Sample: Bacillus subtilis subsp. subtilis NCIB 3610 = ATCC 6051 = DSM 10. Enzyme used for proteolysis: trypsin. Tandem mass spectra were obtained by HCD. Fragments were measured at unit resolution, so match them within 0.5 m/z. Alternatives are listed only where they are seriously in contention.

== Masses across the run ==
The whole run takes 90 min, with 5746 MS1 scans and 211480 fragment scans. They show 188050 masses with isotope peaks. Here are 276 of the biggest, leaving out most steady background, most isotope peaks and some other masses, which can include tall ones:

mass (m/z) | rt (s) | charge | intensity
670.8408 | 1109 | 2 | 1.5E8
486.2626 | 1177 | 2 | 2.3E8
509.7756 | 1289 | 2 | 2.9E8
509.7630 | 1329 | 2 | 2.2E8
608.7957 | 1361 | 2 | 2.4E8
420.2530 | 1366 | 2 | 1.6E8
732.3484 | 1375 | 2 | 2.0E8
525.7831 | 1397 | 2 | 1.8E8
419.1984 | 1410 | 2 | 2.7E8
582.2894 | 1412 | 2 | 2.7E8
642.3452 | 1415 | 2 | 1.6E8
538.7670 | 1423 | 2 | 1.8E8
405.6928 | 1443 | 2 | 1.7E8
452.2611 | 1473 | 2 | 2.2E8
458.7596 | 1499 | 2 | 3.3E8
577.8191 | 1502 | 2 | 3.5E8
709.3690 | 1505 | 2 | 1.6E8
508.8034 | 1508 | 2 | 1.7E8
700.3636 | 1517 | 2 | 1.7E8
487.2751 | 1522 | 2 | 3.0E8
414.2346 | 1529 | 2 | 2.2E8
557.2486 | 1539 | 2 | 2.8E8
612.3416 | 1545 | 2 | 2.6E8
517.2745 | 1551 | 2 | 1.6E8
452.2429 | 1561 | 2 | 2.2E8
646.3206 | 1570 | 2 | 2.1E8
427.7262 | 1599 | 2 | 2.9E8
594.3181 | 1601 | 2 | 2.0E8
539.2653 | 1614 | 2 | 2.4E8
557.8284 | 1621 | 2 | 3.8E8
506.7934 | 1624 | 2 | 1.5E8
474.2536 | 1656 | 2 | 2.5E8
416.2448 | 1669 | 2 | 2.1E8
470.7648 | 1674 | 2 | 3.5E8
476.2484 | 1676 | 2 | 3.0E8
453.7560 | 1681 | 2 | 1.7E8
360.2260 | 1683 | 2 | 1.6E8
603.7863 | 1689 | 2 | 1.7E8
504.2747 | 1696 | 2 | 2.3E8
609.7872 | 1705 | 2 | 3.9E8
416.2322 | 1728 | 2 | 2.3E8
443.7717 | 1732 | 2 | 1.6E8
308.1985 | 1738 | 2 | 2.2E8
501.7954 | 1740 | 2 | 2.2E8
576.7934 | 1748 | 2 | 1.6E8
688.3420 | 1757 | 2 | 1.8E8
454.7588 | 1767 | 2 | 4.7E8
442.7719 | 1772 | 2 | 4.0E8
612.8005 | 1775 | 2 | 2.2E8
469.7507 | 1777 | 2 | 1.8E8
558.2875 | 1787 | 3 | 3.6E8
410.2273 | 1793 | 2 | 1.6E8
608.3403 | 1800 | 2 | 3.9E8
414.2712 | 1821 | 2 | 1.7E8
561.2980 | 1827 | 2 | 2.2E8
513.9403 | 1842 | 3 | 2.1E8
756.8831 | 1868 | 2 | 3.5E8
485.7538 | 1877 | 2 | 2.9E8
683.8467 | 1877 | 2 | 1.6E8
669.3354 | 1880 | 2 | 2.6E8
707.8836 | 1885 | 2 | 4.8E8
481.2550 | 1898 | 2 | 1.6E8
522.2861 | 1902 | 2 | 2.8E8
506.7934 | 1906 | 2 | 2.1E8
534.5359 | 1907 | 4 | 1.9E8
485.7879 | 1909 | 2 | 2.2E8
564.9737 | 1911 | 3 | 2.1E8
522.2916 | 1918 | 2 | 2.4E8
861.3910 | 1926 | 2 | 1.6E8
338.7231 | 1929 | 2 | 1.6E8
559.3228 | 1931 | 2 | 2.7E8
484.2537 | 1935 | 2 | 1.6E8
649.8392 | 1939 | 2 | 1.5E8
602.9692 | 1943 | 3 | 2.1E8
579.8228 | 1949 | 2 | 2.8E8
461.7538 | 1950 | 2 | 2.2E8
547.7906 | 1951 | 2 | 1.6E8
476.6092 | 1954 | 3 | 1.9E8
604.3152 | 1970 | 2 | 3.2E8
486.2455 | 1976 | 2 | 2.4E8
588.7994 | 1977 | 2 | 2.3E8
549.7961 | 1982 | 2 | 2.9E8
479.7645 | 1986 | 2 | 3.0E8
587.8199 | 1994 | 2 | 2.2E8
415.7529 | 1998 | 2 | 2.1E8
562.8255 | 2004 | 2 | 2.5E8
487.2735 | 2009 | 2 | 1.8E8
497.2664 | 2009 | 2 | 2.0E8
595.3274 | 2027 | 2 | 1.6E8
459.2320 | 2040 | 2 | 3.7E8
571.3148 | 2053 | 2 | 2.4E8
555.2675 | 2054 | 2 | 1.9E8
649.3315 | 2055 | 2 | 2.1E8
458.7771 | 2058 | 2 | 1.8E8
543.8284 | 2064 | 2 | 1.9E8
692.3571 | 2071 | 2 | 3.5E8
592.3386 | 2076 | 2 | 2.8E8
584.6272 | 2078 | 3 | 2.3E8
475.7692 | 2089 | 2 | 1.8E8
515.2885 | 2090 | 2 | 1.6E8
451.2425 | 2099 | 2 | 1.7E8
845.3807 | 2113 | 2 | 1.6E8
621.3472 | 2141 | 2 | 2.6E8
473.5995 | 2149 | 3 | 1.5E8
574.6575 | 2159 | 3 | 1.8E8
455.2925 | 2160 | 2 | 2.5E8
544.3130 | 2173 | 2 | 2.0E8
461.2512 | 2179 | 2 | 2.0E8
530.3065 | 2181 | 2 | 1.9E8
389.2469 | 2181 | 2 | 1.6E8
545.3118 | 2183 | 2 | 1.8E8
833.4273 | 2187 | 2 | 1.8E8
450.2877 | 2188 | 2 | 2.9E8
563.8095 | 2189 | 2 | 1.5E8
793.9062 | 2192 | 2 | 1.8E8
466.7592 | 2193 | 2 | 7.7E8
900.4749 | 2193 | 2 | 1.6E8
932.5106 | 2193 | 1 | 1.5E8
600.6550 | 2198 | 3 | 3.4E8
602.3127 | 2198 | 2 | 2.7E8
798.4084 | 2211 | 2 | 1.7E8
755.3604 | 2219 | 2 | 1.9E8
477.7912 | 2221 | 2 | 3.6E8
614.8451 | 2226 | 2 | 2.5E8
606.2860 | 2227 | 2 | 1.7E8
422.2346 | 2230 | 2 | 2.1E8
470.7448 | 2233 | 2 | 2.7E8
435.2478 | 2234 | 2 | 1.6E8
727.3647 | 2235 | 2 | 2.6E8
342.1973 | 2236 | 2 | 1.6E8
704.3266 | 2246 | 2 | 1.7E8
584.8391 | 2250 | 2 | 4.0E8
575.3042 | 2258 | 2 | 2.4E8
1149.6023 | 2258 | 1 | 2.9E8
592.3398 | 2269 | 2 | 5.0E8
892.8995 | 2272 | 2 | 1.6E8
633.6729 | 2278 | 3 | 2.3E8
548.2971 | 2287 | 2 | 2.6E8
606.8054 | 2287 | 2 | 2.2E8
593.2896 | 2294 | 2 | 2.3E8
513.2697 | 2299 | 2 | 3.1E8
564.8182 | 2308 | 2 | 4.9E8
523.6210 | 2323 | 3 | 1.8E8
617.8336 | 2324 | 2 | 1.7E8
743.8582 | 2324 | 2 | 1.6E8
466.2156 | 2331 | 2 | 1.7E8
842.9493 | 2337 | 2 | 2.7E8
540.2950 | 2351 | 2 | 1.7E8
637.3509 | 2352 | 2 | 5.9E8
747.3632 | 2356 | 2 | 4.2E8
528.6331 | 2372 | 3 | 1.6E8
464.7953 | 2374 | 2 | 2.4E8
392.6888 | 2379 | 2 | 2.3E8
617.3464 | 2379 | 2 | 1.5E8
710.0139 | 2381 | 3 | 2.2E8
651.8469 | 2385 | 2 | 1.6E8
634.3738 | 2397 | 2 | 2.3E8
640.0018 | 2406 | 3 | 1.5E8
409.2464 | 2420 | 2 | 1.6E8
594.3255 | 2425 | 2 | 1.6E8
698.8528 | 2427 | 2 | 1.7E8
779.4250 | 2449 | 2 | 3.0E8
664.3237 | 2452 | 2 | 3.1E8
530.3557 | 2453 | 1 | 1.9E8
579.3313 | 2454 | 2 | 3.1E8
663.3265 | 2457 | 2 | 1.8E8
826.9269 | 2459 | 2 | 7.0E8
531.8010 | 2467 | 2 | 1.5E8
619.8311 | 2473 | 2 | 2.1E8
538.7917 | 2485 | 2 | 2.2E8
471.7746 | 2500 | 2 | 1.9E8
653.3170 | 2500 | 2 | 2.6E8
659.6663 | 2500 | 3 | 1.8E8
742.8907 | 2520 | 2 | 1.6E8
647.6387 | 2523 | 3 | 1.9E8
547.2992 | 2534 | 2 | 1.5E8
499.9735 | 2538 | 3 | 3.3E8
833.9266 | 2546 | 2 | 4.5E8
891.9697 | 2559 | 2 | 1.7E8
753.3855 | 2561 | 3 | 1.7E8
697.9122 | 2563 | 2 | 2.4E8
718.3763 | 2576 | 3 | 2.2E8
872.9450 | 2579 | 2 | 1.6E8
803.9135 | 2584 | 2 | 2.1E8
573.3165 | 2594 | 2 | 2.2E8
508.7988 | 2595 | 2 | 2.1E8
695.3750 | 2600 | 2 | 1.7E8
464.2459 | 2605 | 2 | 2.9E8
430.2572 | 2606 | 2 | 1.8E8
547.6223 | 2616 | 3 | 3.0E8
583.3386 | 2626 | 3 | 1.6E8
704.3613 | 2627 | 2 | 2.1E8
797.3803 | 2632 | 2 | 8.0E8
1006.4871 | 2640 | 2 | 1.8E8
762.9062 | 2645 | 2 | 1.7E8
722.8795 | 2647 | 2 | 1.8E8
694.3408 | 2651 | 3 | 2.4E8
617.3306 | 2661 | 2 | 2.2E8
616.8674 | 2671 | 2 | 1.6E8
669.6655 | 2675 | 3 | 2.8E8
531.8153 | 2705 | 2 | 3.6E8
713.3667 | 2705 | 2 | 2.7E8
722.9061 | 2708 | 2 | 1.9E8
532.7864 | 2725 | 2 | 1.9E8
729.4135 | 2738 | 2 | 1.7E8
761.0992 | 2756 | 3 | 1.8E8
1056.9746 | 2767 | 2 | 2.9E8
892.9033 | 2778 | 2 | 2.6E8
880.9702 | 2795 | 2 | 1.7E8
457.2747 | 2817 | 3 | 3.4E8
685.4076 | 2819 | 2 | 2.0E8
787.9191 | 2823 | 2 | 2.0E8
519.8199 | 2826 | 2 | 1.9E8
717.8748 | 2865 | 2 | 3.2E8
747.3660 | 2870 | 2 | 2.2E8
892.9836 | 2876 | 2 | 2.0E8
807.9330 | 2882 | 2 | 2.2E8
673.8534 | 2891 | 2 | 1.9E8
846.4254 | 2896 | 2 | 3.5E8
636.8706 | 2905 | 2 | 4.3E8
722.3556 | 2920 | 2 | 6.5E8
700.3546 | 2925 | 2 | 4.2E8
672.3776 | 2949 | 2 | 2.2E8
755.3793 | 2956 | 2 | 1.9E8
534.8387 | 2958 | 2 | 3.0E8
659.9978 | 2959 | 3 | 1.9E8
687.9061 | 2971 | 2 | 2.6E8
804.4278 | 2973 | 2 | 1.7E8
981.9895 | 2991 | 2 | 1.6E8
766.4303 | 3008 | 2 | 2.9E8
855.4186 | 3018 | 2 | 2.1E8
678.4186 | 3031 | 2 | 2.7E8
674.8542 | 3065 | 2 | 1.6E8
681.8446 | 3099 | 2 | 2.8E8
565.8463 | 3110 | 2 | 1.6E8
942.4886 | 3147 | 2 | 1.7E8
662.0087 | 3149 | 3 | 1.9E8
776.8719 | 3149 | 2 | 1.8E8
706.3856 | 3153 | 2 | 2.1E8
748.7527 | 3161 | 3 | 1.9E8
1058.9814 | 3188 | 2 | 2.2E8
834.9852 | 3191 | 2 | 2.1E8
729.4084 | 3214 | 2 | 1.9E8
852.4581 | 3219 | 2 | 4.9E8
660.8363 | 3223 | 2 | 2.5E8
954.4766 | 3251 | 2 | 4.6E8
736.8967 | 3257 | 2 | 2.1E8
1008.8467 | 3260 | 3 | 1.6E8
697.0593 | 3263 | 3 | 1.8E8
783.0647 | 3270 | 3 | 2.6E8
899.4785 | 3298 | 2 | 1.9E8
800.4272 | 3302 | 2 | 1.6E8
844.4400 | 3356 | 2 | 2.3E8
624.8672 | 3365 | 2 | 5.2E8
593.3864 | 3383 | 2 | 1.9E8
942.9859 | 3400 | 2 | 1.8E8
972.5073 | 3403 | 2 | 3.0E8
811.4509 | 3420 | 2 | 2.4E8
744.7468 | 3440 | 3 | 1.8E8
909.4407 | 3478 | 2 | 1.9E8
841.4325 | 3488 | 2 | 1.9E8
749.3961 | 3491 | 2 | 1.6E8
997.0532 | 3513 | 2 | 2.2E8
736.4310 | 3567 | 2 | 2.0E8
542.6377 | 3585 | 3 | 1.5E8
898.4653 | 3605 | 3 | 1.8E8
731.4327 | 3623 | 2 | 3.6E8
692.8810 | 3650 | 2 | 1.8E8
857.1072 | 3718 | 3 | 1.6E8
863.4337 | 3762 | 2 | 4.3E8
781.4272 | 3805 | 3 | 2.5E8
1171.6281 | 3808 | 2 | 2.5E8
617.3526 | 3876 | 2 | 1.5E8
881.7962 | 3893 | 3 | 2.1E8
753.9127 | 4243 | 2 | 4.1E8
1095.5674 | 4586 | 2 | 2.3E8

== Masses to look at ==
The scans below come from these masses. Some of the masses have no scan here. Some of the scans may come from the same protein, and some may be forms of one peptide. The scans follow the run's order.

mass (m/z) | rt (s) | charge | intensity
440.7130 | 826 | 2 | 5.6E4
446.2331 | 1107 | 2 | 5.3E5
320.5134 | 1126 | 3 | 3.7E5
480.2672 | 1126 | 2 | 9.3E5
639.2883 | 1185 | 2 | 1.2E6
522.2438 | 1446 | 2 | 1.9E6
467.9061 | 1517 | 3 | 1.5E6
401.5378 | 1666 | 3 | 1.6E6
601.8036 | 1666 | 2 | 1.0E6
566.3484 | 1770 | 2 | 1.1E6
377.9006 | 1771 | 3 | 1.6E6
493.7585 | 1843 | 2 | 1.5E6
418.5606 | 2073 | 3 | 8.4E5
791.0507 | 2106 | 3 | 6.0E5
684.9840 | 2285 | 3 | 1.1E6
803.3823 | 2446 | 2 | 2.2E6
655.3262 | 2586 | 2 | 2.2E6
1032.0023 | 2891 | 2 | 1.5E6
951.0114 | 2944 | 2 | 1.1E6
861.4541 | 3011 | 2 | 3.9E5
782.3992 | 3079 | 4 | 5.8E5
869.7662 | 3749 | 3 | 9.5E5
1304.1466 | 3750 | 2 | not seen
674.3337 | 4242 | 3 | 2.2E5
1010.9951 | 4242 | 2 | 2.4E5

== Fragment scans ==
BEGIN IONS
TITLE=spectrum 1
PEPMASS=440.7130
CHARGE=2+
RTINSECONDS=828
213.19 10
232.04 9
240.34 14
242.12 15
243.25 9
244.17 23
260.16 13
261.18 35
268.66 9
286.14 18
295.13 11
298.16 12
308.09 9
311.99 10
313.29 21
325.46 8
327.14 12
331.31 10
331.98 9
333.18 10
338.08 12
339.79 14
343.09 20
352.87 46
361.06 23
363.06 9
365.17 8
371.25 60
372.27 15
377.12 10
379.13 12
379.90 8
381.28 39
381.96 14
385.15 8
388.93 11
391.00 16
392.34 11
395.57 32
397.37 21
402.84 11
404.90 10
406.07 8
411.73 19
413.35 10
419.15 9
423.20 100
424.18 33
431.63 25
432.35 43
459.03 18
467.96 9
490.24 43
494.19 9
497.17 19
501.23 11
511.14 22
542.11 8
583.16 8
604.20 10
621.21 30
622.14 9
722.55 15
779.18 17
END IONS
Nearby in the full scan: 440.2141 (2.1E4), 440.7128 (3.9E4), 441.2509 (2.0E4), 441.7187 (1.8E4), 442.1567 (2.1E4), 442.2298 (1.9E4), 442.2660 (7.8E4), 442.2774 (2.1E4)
Annotation: 261.18: y2; 490.24: y4; 621.21: y5; 779.18: y7; 260.16: b3; 391.00: b4; 371.25: y3-H2O; 242.12: b3-H2O; 232.04: a3; 431.63: p-H2O(2+); 372.27: y3-H2O M+1; 622.14: y5 M+1
Possible identities:
1. TGTMTQNK (confidence 0.99)

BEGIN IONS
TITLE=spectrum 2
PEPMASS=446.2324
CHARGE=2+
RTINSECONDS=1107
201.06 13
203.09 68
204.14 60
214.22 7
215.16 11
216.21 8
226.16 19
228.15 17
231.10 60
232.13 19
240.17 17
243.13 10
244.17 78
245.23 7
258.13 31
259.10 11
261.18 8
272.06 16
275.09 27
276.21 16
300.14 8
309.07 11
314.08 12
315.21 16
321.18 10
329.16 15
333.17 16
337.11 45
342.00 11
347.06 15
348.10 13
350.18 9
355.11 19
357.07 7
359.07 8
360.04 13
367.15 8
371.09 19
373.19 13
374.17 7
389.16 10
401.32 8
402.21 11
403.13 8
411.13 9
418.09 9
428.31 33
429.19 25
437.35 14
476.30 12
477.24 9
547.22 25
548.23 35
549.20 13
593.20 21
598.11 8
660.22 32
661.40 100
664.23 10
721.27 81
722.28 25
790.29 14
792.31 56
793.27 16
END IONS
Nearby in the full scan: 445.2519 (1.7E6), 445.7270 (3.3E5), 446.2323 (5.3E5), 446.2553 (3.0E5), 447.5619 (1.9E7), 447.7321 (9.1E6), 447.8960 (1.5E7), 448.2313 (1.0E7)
Annotation: 244.17: y2; 373.19: y3; 593.20: y5; 664.23: y6; 721.27: y7; 792.31: y8; 228.15: b3; 355.11: y3-H2O; 437.35: p-H2O(2+); 722.28: y7 M+1; 793.27: y8 M+1
Possible identities:
1. VAGAGYEPK (confidence 0.85)
2. other (confidence 0.15)

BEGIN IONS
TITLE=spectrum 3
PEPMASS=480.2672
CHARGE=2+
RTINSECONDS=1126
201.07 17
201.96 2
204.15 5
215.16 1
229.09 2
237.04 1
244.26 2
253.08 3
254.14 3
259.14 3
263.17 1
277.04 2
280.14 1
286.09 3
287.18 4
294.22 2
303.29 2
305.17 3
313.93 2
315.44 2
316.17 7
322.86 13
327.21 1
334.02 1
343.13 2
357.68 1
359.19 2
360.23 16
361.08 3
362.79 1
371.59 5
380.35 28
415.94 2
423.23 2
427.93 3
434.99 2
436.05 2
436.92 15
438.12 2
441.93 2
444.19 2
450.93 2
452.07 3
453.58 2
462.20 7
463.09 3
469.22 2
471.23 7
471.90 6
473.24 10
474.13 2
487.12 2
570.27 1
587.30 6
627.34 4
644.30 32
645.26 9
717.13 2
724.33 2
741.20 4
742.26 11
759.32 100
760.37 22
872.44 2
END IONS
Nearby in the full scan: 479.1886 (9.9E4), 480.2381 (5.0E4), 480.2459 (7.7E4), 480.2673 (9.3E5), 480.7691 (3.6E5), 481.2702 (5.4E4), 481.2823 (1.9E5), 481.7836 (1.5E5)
Annotation: 303.29: y2; 360.23: y3; 473.24: y4; 587.30: y5; 294.22: y5(2+); 644.30: y6; 322.86: y6(2+); 759.32: y7; 380.35: y7(2+); 436.92: y8(2+); 201.07: b2; 316.17: b3; 487.12: b5; 286.09: y2-NH3; 627.34: y6-NH3; 742.26: y7-NH3; 471.23: p-H2O(2+); 361.08: y3 M+1; 474.13: y4 M+1; 645.26: y6 M+1; 760.37: y7 M+1
Possible identities:
1. SLDGNLGKR (confidence 0.99)

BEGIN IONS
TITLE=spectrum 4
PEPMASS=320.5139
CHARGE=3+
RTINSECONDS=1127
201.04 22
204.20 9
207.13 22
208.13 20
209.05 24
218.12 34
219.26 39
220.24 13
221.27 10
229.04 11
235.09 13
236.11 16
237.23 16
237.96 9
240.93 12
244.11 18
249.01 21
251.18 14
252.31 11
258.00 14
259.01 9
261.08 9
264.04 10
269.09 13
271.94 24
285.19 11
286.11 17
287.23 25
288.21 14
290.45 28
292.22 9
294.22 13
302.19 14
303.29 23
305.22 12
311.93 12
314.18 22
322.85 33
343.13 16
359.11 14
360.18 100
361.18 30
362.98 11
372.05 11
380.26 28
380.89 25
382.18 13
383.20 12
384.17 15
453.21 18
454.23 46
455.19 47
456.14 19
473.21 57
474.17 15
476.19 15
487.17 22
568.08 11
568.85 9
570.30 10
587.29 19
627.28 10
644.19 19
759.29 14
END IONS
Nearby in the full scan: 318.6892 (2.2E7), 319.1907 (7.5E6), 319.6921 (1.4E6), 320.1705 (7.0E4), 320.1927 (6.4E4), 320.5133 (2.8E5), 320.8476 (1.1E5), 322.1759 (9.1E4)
The same neutral mass as scan 3, in a different charge state and at about the same time. The peaks in common include scan 3's b5, y3, y4, y5, y5(2+), y6(2+), y7 and y7(2+).
Annotation: 360.18: y3; 473.21: y4; 587.29: y5; 294.22: y5(2+); 322.85: y6(2+); 759.29: y7; 380.26: y7(2+); 201.04: b2; 487.17: b5; 244.11: b5(2+); 343.13: y3-NH3; 361.18: y3 M+1; 474.17: y4 M+1
Possible identities:
1. SLDGNLGKR (confidence 0.99)

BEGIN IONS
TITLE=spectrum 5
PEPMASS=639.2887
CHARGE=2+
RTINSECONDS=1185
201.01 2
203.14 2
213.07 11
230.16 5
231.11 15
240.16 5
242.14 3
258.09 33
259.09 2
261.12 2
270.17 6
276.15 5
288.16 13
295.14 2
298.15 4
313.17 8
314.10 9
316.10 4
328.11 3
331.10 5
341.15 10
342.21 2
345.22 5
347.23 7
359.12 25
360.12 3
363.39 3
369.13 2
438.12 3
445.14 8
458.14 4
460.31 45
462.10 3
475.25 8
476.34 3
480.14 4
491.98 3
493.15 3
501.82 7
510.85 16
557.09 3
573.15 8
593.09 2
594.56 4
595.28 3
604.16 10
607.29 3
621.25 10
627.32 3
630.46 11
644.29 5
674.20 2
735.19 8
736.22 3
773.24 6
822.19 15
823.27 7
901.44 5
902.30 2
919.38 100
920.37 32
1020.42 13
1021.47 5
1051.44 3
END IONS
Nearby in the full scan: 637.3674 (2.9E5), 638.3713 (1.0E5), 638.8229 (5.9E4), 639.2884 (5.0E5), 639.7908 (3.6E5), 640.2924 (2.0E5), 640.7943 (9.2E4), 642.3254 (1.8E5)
Annotation: 276.15: y2; 347.23: y3; 475.25: y4; 822.19: y7; 919.38: y8; 460.31: y8(2+); 1020.42: y9; 510.85: y9(2+); 258.09: b3; 359.12: b4; 674.20: b7; 901.44: y8-H2O; 240.16: b3-H2O; 341.15: b4-H2O; 438.12: b5-H2O; 230.16: a3; 331.10: a4; 604.16: y5 or y11(2+); 630.46: p-H2O(2+); 360.12: b4 M+1; 476.34: y4 M+1; 823.27: y7 M+1; 920.37: y8 M+1; 1021.47: y9 M+1
Possible identities:
1. AGETPSMEQAEK (confidence 0.99)

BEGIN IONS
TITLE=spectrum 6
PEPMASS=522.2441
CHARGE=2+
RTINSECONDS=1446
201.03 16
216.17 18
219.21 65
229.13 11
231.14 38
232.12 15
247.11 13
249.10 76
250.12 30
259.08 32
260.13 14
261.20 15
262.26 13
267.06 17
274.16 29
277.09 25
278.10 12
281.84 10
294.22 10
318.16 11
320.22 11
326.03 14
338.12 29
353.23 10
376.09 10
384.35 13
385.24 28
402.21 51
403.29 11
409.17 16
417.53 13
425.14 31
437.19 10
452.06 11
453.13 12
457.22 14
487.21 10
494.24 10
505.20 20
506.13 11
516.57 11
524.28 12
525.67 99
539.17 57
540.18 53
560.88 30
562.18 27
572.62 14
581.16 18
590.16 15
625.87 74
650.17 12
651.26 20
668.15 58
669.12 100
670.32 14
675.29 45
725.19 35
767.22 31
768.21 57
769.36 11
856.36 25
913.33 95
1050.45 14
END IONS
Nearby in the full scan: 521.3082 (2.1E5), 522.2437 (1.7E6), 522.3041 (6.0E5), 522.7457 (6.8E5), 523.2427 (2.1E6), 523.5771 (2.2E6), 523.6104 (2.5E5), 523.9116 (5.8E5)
Annotation: 338.12: y2; 452.06: y3; 539.17: y4; 668.15: y5; 767.22: y6; 384.35: y6(2+); 277.09: b2; 376.09: b3; 505.20: b4; 650.17: y5-H2O; 259.08: b2-H2O; 487.21: b4-H2O; 249.10: a2
Possible identities:
1. EFVESNYR (confidence 0.99)

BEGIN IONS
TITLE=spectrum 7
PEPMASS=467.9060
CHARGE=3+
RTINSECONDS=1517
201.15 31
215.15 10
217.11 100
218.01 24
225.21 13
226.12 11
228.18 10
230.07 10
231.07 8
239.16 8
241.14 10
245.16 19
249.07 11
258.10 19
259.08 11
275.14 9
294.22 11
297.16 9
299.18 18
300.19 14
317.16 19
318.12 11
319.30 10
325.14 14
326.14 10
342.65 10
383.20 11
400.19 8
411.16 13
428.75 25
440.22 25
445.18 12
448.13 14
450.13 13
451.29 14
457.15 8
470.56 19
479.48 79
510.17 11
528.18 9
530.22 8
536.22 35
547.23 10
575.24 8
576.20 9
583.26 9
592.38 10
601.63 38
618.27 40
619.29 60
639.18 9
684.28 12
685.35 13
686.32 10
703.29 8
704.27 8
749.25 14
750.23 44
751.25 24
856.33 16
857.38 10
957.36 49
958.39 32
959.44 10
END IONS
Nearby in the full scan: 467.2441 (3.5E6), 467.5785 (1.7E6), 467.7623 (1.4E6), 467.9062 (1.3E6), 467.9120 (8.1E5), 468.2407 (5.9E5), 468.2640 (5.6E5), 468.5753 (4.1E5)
Annotation: 448.13: y4; 547.23: y5; 684.28: y6; 342.65: y6(2+); 400.19: y7(2+); 856.33: y8; 957.36: y9; 479.48: y9(2+); 536.22: y10(2+); 601.63: y11(2+); 201.15: b2; 445.18: b4; 530.22: y5-NH3; 528.18: b5-H2O; 619.29: b12-H2O(2+); 575.24: a6; 857.38: y8 M+1; 958.39: y9 M+1
Possible identities:
1. TVMITGDHVETAK (confidence 0.99)

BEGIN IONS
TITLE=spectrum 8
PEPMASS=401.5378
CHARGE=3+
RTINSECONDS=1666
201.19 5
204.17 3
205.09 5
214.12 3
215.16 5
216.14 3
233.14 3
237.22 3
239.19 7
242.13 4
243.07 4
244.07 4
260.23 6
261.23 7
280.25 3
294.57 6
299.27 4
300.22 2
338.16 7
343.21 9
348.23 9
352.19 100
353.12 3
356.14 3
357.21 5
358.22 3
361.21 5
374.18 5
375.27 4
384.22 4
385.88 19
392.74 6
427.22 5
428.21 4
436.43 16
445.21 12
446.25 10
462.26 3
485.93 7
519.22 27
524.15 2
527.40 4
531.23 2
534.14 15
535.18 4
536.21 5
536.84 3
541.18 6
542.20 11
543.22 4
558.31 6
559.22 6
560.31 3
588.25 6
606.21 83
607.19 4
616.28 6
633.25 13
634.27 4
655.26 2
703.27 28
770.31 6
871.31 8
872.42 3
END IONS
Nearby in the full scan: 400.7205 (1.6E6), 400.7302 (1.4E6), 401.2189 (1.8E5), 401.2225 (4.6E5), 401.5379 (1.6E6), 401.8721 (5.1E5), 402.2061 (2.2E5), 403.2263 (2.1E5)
Annotation: 204.17: y2; 261.23: y3; 348.23: y4; 534.14: y5; 633.25: y6; 770.31: y7; 385.88: y7(2+); 871.31: y8; 436.43: y8(2+); 233.14: b2; 352.19: y10-H2O(3+) or y10-NH3(3+); 535.18: y5 M+1; 634.27: y6 M+1; 872.42: y8 M+1
Possible identities:
1. MTVTHVWSGGK (confidence 0.99)

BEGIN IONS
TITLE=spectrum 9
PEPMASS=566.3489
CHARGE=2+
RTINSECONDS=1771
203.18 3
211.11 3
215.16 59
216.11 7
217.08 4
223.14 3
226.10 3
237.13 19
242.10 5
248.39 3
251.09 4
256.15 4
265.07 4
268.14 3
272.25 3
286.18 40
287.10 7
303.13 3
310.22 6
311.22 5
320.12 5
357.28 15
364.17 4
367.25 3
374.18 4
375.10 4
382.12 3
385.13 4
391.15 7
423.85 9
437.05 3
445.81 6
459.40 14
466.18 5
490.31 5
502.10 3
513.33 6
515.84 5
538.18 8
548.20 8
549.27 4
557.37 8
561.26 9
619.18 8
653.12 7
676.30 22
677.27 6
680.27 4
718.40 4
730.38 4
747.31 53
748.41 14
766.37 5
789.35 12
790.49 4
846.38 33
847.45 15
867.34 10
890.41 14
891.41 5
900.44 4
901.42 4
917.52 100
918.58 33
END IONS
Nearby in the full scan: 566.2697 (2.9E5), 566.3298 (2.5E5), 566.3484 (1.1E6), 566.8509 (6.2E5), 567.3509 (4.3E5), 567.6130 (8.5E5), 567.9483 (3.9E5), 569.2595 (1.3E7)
Annotation: 357.28: y3; 513.33: y4; 676.30: y5; 747.31: y6; 846.38: y7; 423.85: y7(2+); 917.52: y8; 459.40: y8(2+); 215.16: b2; 286.18: b3; 385.13: b4; 619.18: b6; 242.10: y2-H2O; 730.38: y6-NH3; 900.44: y8-NH3; 268.14: b3-H2O; 367.25: b4-H2O; 677.27: y5 M+1; 748.41: y6 M+1; 847.45: y7 M+1; 918.58: y8 M+1
Possible identities:
1. TIAVAYRPIK (confidence 0.99)

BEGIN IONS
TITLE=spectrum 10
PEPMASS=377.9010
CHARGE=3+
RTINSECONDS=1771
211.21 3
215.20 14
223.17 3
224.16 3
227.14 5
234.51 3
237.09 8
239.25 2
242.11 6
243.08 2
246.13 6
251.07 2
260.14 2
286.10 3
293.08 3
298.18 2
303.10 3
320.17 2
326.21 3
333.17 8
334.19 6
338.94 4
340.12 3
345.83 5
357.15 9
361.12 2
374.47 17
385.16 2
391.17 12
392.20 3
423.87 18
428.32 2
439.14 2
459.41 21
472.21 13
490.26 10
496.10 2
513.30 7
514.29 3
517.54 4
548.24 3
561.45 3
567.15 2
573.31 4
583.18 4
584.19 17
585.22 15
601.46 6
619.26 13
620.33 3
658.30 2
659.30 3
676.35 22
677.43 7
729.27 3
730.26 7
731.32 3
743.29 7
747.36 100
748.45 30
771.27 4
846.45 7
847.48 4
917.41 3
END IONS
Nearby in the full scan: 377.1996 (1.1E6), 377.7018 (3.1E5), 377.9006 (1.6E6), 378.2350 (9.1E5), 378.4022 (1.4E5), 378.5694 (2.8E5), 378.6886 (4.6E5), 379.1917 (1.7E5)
Same neutral mass as scan 9, in a different charge state and at about the same time. Shared peaks include scan 9's y3, y4, y5, y6, y7, y7(2+), y8 and y8(2+).
Annotation: 260.14: y2; 357.15: y3; 513.30: y4; 676.35: y5; 747.36: y6; 374.47: y6(2+); 846.45: y7; 423.87: y7(2+); 917.41: y8; 459.41: y8(2+); 215.20: b2; 286.10: b3; 385.16: b4; 619.26: b6; 242.11: y2-H2O; 514.29: y4 M+1; 620.33: b6 M+1; 677.43: y5 M+1; 748.45: y6 M+1; 847.48: y7 M+1
Possible identities:
1. TIAVAYRPIK (confidence 0.99)

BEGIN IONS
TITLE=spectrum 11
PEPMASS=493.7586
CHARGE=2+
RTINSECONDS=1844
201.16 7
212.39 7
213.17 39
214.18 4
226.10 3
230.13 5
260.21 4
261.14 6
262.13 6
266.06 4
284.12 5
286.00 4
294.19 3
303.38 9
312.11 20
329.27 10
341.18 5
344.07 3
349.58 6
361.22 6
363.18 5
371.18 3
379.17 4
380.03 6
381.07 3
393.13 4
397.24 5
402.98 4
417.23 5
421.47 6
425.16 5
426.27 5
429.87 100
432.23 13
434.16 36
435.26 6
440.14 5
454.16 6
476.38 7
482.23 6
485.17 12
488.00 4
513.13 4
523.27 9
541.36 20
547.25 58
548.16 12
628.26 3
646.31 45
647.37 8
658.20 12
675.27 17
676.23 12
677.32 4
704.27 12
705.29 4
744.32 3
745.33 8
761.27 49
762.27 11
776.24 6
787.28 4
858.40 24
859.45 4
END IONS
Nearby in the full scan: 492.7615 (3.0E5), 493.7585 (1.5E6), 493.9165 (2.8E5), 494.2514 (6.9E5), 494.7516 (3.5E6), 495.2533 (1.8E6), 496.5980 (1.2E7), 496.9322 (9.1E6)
Annotation: 434.16: y3; 547.25: y4; 646.31: y5; 761.27: y6; 858.40: y7; 429.87: y7(2+); 226.10: b3; 341.18: b4; 440.14: b5; 417.23: y3-NH3; 744.32: y6-NH3; 435.26: y3 M+1; 548.16: y4 M+1; 647.37: y5 M+1; 762.27: y6 M+1; 859.45: y7 M+1
Possible identities:
1. GAPDVLMQR (confidence 0.99)

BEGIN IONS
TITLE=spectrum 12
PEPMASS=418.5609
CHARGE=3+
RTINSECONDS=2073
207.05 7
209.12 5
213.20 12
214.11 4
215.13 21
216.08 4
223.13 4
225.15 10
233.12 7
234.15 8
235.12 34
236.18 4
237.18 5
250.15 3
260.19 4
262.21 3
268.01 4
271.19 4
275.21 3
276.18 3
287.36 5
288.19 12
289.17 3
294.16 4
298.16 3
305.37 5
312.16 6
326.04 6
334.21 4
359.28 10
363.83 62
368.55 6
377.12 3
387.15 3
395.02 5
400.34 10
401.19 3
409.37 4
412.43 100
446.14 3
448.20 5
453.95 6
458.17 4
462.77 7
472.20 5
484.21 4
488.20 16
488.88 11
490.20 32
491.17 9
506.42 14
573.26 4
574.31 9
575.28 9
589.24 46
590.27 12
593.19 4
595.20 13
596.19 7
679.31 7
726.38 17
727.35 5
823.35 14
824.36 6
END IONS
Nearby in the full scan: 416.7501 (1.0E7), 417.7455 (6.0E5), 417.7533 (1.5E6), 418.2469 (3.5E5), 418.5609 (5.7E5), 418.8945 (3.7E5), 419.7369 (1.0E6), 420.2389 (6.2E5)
Annotation: 288.19: y2; 359.28: y3; 490.20: y4; 589.24: y5; 726.38: y6; 363.83: y6(2+); 823.35: y7; 412.43: y7(2+); 462.77: y8(2+); 506.42: y9(2+); 448.20: b8(2+); 472.20: y4-H2O; 225.15: b2-H2O; 215.13: a2; 491.17: y4 M+1; 590.27: y5 M+1; 727.35: y6 M+1; 824.36: y7 M+1
Possible identities:
1. ELSTPHVMALR (confidence 0.99)

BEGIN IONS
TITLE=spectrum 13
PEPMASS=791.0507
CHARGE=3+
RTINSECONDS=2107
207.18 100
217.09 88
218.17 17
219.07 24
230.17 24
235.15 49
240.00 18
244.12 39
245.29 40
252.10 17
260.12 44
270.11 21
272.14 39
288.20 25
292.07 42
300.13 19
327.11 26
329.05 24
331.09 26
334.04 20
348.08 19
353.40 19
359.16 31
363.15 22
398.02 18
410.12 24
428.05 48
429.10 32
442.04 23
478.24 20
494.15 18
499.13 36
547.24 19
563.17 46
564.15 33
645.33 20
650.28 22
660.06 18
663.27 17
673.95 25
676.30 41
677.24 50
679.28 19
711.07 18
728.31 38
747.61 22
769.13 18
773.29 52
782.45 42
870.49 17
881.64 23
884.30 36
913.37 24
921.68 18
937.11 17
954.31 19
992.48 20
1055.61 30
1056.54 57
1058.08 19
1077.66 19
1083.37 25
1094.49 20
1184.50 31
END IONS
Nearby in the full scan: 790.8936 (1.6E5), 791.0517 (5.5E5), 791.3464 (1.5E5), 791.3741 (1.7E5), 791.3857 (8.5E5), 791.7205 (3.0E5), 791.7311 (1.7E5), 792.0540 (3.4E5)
Annotation: 260.12: y2; 331.09: y3; 428.05: y4; 499.13: y5; 728.31: y7; 884.30: y9; 235.15: b2; 363.15: b3; 663.27: b6; 913.37: b8; 1083.37: b10; 773.29: b15(2+); 937.11: b18(2+); 410.12: y4-H2O; 217.09: b2-H2O; 870.49: b17-H2O(2+); 207.18: a2; 1056.54: b21(2+) or y11
Possible identities:
1. AYQENGHIVAMTGDGVNDAPAIK (confidence 0.99)

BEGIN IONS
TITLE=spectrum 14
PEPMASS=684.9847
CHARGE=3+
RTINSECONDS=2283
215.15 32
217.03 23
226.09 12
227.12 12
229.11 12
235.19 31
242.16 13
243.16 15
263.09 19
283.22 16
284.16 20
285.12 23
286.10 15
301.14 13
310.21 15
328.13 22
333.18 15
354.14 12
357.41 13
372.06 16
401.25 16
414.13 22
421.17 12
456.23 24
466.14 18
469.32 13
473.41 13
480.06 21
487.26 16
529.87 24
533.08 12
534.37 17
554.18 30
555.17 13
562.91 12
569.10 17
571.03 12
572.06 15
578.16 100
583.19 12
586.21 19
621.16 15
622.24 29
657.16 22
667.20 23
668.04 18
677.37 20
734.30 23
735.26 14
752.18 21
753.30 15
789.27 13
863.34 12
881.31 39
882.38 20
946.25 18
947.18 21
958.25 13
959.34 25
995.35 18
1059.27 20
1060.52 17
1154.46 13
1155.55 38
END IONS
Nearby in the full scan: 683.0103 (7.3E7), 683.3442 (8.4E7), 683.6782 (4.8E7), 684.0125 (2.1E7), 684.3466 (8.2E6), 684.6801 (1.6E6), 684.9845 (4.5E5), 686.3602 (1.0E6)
Annotation: 466.14: y4; 752.18: y7; 881.31: y8; 554.18: y10(2+); 285.12: b2; 414.13: b3; 946.25: b8; 1059.27: b9; 734.30: y7-H2O; 863.34: y8-H2O; 578.16: b10-H2O(2+) or b10-NH3(2+); 735.26: y7-H2O M+1; 882.38: y8 M+1
Possible identities:
1. FHEMGQTDLLEATNTSMK (confidence 0.90)

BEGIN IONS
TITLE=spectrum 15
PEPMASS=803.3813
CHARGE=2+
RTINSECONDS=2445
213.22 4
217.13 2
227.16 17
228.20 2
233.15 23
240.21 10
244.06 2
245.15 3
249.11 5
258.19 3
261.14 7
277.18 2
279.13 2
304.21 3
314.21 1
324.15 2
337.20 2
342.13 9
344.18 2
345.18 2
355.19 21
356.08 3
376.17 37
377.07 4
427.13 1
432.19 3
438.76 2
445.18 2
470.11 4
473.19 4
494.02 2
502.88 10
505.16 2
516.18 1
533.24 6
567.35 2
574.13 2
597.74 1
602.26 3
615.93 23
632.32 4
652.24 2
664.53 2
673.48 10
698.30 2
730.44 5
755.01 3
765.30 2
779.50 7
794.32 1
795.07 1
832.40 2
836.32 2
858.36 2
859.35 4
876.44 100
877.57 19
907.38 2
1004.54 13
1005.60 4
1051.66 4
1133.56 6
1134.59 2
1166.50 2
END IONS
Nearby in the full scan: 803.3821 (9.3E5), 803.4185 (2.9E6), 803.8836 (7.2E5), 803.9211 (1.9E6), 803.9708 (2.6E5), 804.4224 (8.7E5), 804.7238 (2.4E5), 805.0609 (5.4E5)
Annotation: 304.21: y2; 652.24: y5; 1051.66: y10; 1166.50: y11; 277.18: b2; 249.11: a2
Possible identities:
1. IYYDGSAALFSNER (confidence 0.90)

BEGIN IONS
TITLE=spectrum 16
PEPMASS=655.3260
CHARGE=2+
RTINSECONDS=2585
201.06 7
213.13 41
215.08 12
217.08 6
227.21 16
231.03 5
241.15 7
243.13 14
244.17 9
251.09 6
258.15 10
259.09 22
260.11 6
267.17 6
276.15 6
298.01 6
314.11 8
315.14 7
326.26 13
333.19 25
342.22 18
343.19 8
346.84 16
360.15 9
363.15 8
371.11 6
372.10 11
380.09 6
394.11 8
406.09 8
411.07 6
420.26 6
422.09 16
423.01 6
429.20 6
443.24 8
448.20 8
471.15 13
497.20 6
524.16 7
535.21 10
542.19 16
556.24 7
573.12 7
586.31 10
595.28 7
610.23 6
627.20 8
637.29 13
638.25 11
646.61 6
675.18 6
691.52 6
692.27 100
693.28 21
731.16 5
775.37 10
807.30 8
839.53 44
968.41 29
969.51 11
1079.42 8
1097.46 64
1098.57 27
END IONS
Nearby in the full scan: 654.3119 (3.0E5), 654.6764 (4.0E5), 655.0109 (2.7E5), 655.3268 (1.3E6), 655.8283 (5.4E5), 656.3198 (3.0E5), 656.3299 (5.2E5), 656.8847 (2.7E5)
Annotation: 333.19: y3; 448.20: y4; 595.28: y5; 692.27: y6; 346.84: y6(2+); 839.53: y7; 420.26: y7(2+); 968.41: y8; 1097.46: y9; 213.13: b2; 342.22: b3; 471.15: b4; 1079.42: y9-H2O; 314.11: a3; 443.24: a4; 693.28: y6 M+1; 969.51: y8 M+1; 1098.57: y9 M+1
Possible identities:
1. VIEEFPFDSAR (confidence 0.99)

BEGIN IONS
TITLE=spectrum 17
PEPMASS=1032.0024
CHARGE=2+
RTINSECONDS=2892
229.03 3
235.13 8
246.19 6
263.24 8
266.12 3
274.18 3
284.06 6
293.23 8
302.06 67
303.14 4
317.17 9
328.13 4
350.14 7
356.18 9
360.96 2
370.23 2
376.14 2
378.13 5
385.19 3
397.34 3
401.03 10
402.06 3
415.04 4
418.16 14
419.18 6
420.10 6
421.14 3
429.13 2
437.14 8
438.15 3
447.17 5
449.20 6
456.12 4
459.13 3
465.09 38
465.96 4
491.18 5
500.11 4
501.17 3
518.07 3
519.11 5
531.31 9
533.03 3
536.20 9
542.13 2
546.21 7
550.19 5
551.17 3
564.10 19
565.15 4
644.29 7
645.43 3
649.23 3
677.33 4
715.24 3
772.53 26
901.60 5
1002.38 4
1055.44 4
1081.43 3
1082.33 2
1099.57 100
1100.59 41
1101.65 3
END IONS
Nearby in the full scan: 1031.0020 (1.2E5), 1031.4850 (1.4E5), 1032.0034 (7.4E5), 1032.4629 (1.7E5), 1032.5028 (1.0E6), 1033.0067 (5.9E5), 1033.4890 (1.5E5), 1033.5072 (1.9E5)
Annotation: 246.19: y2; 317.17: y3; 418.16: y4; 531.31: y5; 644.29: y6; 772.53: y8; 901.60: y9; 1099.57: y11; 302.06: b3; 465.09: b4; 564.10: b5; 677.33: b6; 284.06: b3-H2O; 447.17: b4-H2O; 546.21: b5-H2O; 437.14: a4; 536.20: a5; 649.23: a6; 465.96: b4 M+1; 565.15: b5 M+1; 645.43: y6 M+1; 1100.59: y11 M+1
Possible identities:
1. DGEYVLDGDPTEGALLTAAR (confidence 0.99)

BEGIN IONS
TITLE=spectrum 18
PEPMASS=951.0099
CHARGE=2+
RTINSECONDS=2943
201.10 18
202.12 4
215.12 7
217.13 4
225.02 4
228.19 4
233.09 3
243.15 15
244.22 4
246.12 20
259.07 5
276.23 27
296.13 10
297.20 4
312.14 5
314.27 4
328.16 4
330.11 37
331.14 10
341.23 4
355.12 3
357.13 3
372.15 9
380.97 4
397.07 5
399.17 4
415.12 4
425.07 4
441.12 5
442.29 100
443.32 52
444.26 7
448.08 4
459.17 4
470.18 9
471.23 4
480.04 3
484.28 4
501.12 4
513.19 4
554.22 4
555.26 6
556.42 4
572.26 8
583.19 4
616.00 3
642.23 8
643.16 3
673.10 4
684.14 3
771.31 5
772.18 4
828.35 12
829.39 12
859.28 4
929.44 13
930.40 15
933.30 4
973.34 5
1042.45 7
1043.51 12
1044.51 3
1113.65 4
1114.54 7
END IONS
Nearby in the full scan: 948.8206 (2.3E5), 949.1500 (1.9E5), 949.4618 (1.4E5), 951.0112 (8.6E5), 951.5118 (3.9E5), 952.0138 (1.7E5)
Annotation: 246.12: y2; 442.29: y4; 642.23: y6; 828.35: y8; 929.44: y9; 1113.65: y11; 201.10: b2; 330.11: b3; 572.26: b5; 859.28: b8; 228.19: y2-H2O; 328.16: y3-NH3; 312.14: b3-H2O; 554.22: b5-H2O; 415.12: a4; 643.16: y6 M+1
Possible identities:
1. SLEIEESALTGESIPVVK (confidence 0.99)

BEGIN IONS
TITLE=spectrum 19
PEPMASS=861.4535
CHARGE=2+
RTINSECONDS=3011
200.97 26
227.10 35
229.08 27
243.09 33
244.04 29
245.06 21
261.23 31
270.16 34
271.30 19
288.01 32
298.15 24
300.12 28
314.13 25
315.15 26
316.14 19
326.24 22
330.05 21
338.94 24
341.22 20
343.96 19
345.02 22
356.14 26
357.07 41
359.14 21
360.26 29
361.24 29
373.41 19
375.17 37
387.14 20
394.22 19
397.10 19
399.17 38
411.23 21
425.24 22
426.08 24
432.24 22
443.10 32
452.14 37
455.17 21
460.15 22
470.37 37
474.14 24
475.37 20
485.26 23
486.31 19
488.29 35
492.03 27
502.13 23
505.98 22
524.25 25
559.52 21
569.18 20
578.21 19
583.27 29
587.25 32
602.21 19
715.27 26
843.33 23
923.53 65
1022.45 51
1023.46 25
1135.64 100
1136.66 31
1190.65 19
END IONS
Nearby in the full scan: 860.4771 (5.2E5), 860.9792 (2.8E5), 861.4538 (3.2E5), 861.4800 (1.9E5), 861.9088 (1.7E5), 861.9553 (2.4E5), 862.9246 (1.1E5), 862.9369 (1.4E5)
Annotation: 361.24: y3; 432.24: y4; 923.53: y8; 1022.45: y9; 1135.64: y10; 200.97: b2; 288.01: b3; 375.17: b4; 488.29: b5; 587.25: b6; 270.16: b3-H2O; 357.07: b4-H2O; 470.37: b5-H2O; 569.18: b6-H2O; 460.15: a5; 1023.46: y9 M+1; 1136.66: y10 M+1
Possible identities:
1. EASSLVLVDDNFATIK (confidence 0.99)

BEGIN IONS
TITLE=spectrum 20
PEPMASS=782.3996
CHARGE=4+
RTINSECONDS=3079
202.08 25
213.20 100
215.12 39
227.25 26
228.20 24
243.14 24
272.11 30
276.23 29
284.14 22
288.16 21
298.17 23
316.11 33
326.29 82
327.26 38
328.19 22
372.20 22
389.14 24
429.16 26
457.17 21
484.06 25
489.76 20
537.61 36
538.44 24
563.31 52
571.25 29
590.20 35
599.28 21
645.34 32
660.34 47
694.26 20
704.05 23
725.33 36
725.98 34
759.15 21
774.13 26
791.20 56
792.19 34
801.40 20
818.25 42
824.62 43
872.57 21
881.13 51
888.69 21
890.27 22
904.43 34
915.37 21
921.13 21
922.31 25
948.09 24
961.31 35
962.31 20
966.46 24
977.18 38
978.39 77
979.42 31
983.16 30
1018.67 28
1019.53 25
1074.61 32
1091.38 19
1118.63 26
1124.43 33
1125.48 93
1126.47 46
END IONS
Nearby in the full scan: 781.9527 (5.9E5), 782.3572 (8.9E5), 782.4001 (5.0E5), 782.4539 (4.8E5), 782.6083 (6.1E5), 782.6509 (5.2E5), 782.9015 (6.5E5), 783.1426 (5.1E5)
Annotation: 276.23: y2; 389.14: y3; 590.20: y5; 704.05: y6; 818.25: y7; 978.39: y8; 489.76: y8(2+); 1091.38: y9; 243.14: b2; 429.16: b4; 824.62: b14(2+); 881.13: b15(2+); 983.16: b17(2+); 1018.67: b18(2+); 372.20: y3-NH3; 215.12: a2; 979.42: y8 M+1
Possible identities:
1. EISVNEHKPLQQMLLFGALC(+57.02)NNSNIEK (confidence 0.90)

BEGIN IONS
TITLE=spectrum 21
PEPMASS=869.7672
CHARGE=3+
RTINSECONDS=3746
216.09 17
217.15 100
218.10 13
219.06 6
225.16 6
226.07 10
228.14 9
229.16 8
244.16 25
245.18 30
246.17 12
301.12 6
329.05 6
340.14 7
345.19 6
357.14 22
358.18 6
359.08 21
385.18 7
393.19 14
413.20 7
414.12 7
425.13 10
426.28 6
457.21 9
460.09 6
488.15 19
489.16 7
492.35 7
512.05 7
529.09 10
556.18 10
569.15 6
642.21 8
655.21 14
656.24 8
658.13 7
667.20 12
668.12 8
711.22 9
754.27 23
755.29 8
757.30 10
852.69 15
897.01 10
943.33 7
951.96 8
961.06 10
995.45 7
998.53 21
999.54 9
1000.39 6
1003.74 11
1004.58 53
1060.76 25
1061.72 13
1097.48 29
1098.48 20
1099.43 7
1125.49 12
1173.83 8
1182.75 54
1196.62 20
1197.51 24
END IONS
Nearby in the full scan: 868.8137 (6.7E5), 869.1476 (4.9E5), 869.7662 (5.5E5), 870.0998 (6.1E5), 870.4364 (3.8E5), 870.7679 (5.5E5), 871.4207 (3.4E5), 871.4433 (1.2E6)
Annotation: 393.19: y3; 492.35: y4; 655.21: y5; 754.27: y6; 998.53: y8; 1097.48: y9; 1196.62: y10; 667.20: y11(2+); 711.22: y12(2+); 512.05: y13(3+); 1060.76: y18(2+); 1125.49: y19(2+); 245.18: b2; 359.08: b3; 488.15: b4; 228.14: y2-H2O; 217.15: a2; 489.16: b4 M+1; 656.24: y5 M+1; 755.29: y6 M+1; 999.54: y8 M+1; 1098.48: y9 M+1
Possible identities:
1. MLNELSQEELSHVVEDVYVFAR (confidence 0.99)

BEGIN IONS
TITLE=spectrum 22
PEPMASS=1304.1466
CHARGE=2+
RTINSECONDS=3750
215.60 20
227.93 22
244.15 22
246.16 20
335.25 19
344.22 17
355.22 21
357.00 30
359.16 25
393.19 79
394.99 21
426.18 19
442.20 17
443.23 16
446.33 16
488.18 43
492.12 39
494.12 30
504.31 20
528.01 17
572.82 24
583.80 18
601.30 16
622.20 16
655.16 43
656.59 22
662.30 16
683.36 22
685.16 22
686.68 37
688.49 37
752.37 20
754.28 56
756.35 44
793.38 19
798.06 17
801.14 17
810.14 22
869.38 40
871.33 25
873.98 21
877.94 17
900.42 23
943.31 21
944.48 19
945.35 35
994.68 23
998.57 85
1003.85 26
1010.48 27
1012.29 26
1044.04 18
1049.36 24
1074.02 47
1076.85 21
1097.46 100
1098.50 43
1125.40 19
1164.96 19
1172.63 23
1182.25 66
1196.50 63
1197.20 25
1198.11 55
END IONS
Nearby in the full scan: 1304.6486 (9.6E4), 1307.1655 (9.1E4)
Same neutral mass as scan 21, in a different charge state and at about the same time. Recurring here: scan 21's b4, y3, y4, y5, y6, y8, y9 and y10.
Annotation: 246.16: y2; 393.19: y3; 492.12: y4; 655.16: y5; 754.28: y6; 869.38: y7; 998.57: y8; 1097.46: y9; 1196.50: y10; 1182.25: y20(2+); 359.16: b3; 488.18: b4; 601.30: b5; 688.49: b6; 945.35: b8; 1098.50: y9 M+1
Possible identities:
1. MLNELSQEELSHVVEDVYVFAR (confidence 0.99)

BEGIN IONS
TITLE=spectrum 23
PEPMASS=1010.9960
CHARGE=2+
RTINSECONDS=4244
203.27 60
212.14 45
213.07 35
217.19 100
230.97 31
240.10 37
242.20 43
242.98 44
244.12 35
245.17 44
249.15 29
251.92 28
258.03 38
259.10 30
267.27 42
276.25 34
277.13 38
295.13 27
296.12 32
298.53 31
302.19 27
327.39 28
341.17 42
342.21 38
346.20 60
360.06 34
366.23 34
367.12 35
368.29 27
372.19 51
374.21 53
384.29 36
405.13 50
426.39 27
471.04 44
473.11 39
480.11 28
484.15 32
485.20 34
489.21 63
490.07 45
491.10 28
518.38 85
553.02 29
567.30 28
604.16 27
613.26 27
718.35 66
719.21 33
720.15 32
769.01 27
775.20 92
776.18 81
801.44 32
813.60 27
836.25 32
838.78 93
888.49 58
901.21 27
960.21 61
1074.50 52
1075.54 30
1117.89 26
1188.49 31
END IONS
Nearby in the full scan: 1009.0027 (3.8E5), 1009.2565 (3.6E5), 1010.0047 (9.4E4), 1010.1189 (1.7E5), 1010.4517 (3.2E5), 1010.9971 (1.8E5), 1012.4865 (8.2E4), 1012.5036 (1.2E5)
Annotation: 276.25: y2; 405.13: y3; 518.38: y4; 718.35: y6; 888.49: y8; 480.11: y9(2+); 1074.50: y10; 230.97: b2; 346.20: b3; 613.26: y5-H2O; 1075.54: y10 M+1
Possible identities:
1. VMDPFEDLDALGSILEEK (confidence 0.99)

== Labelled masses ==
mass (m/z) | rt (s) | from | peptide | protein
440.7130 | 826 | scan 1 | TGTMTQNK | yloB
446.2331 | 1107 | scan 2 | VAGAGYEPK | yloB
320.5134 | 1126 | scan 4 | SLDGNLGKR | veg
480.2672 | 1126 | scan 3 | SLDGNLGKR | veg
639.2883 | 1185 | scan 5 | AGETPSMEQAEK | yloB
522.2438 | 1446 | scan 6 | EFVESNYR | yloB
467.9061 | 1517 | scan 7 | TVMITGDHVETAK | yloB
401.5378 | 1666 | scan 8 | MTVTHVWSGGK | yloB
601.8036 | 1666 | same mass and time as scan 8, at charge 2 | MTVTHVWSGGK | yloB
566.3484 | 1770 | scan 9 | TIAVAYRPIK | yloB
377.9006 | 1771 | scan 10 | TIAVAYRPIK | yloB
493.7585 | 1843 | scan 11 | GAPDVLMQR | yloB
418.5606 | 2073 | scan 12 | ELSTPHVMALR | yloB
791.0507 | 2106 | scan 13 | AYQENGHIVAMTGDGVNDAPAIK | yloB
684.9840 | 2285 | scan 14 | FHEMGQTDLLEATNTSMK | yloB
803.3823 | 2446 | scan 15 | IYYDGSAALFSNER | yloB
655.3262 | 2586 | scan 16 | VIEEFPFDSAR | yloB
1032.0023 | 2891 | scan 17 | DGEYVLDGDPTEGALLTAAR | yloB
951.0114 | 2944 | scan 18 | SLEIEESALTGESIPVVK | yloB
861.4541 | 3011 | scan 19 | EASSLVLVDDNFATIK | yloB
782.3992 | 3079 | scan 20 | EISVNEHKPLQQMLLFGALC(+57.02)NNSNIEK | yloB
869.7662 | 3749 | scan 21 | MLNELSQEELSHVVEDVYVFAR | yloB
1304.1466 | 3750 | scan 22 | MLNELSQEELSHVVEDVYVFAR | yloB
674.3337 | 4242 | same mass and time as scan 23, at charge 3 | VMDPFEDLDALGSILEEK | deoR
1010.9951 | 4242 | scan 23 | VMDPFEDLDALGSILEEK | deoR

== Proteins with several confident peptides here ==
- Scans 1, 2, 5, 6, 7, 8, 9, 10, 11, 12, 13, 14, 15, 16, 17, 18, 19, 20, 21 and 22: 18 peptides of Calcium-transporting ATPase (yloB, O34431). These scans cover residues 3-20, 110-120, 157-174, 328-346, 350-358, 367-393, 395-414, 421-439, 459-467, 471-484, 502-523, 555-567, 587-608, 620-642 and 660-675 of its 890 residues.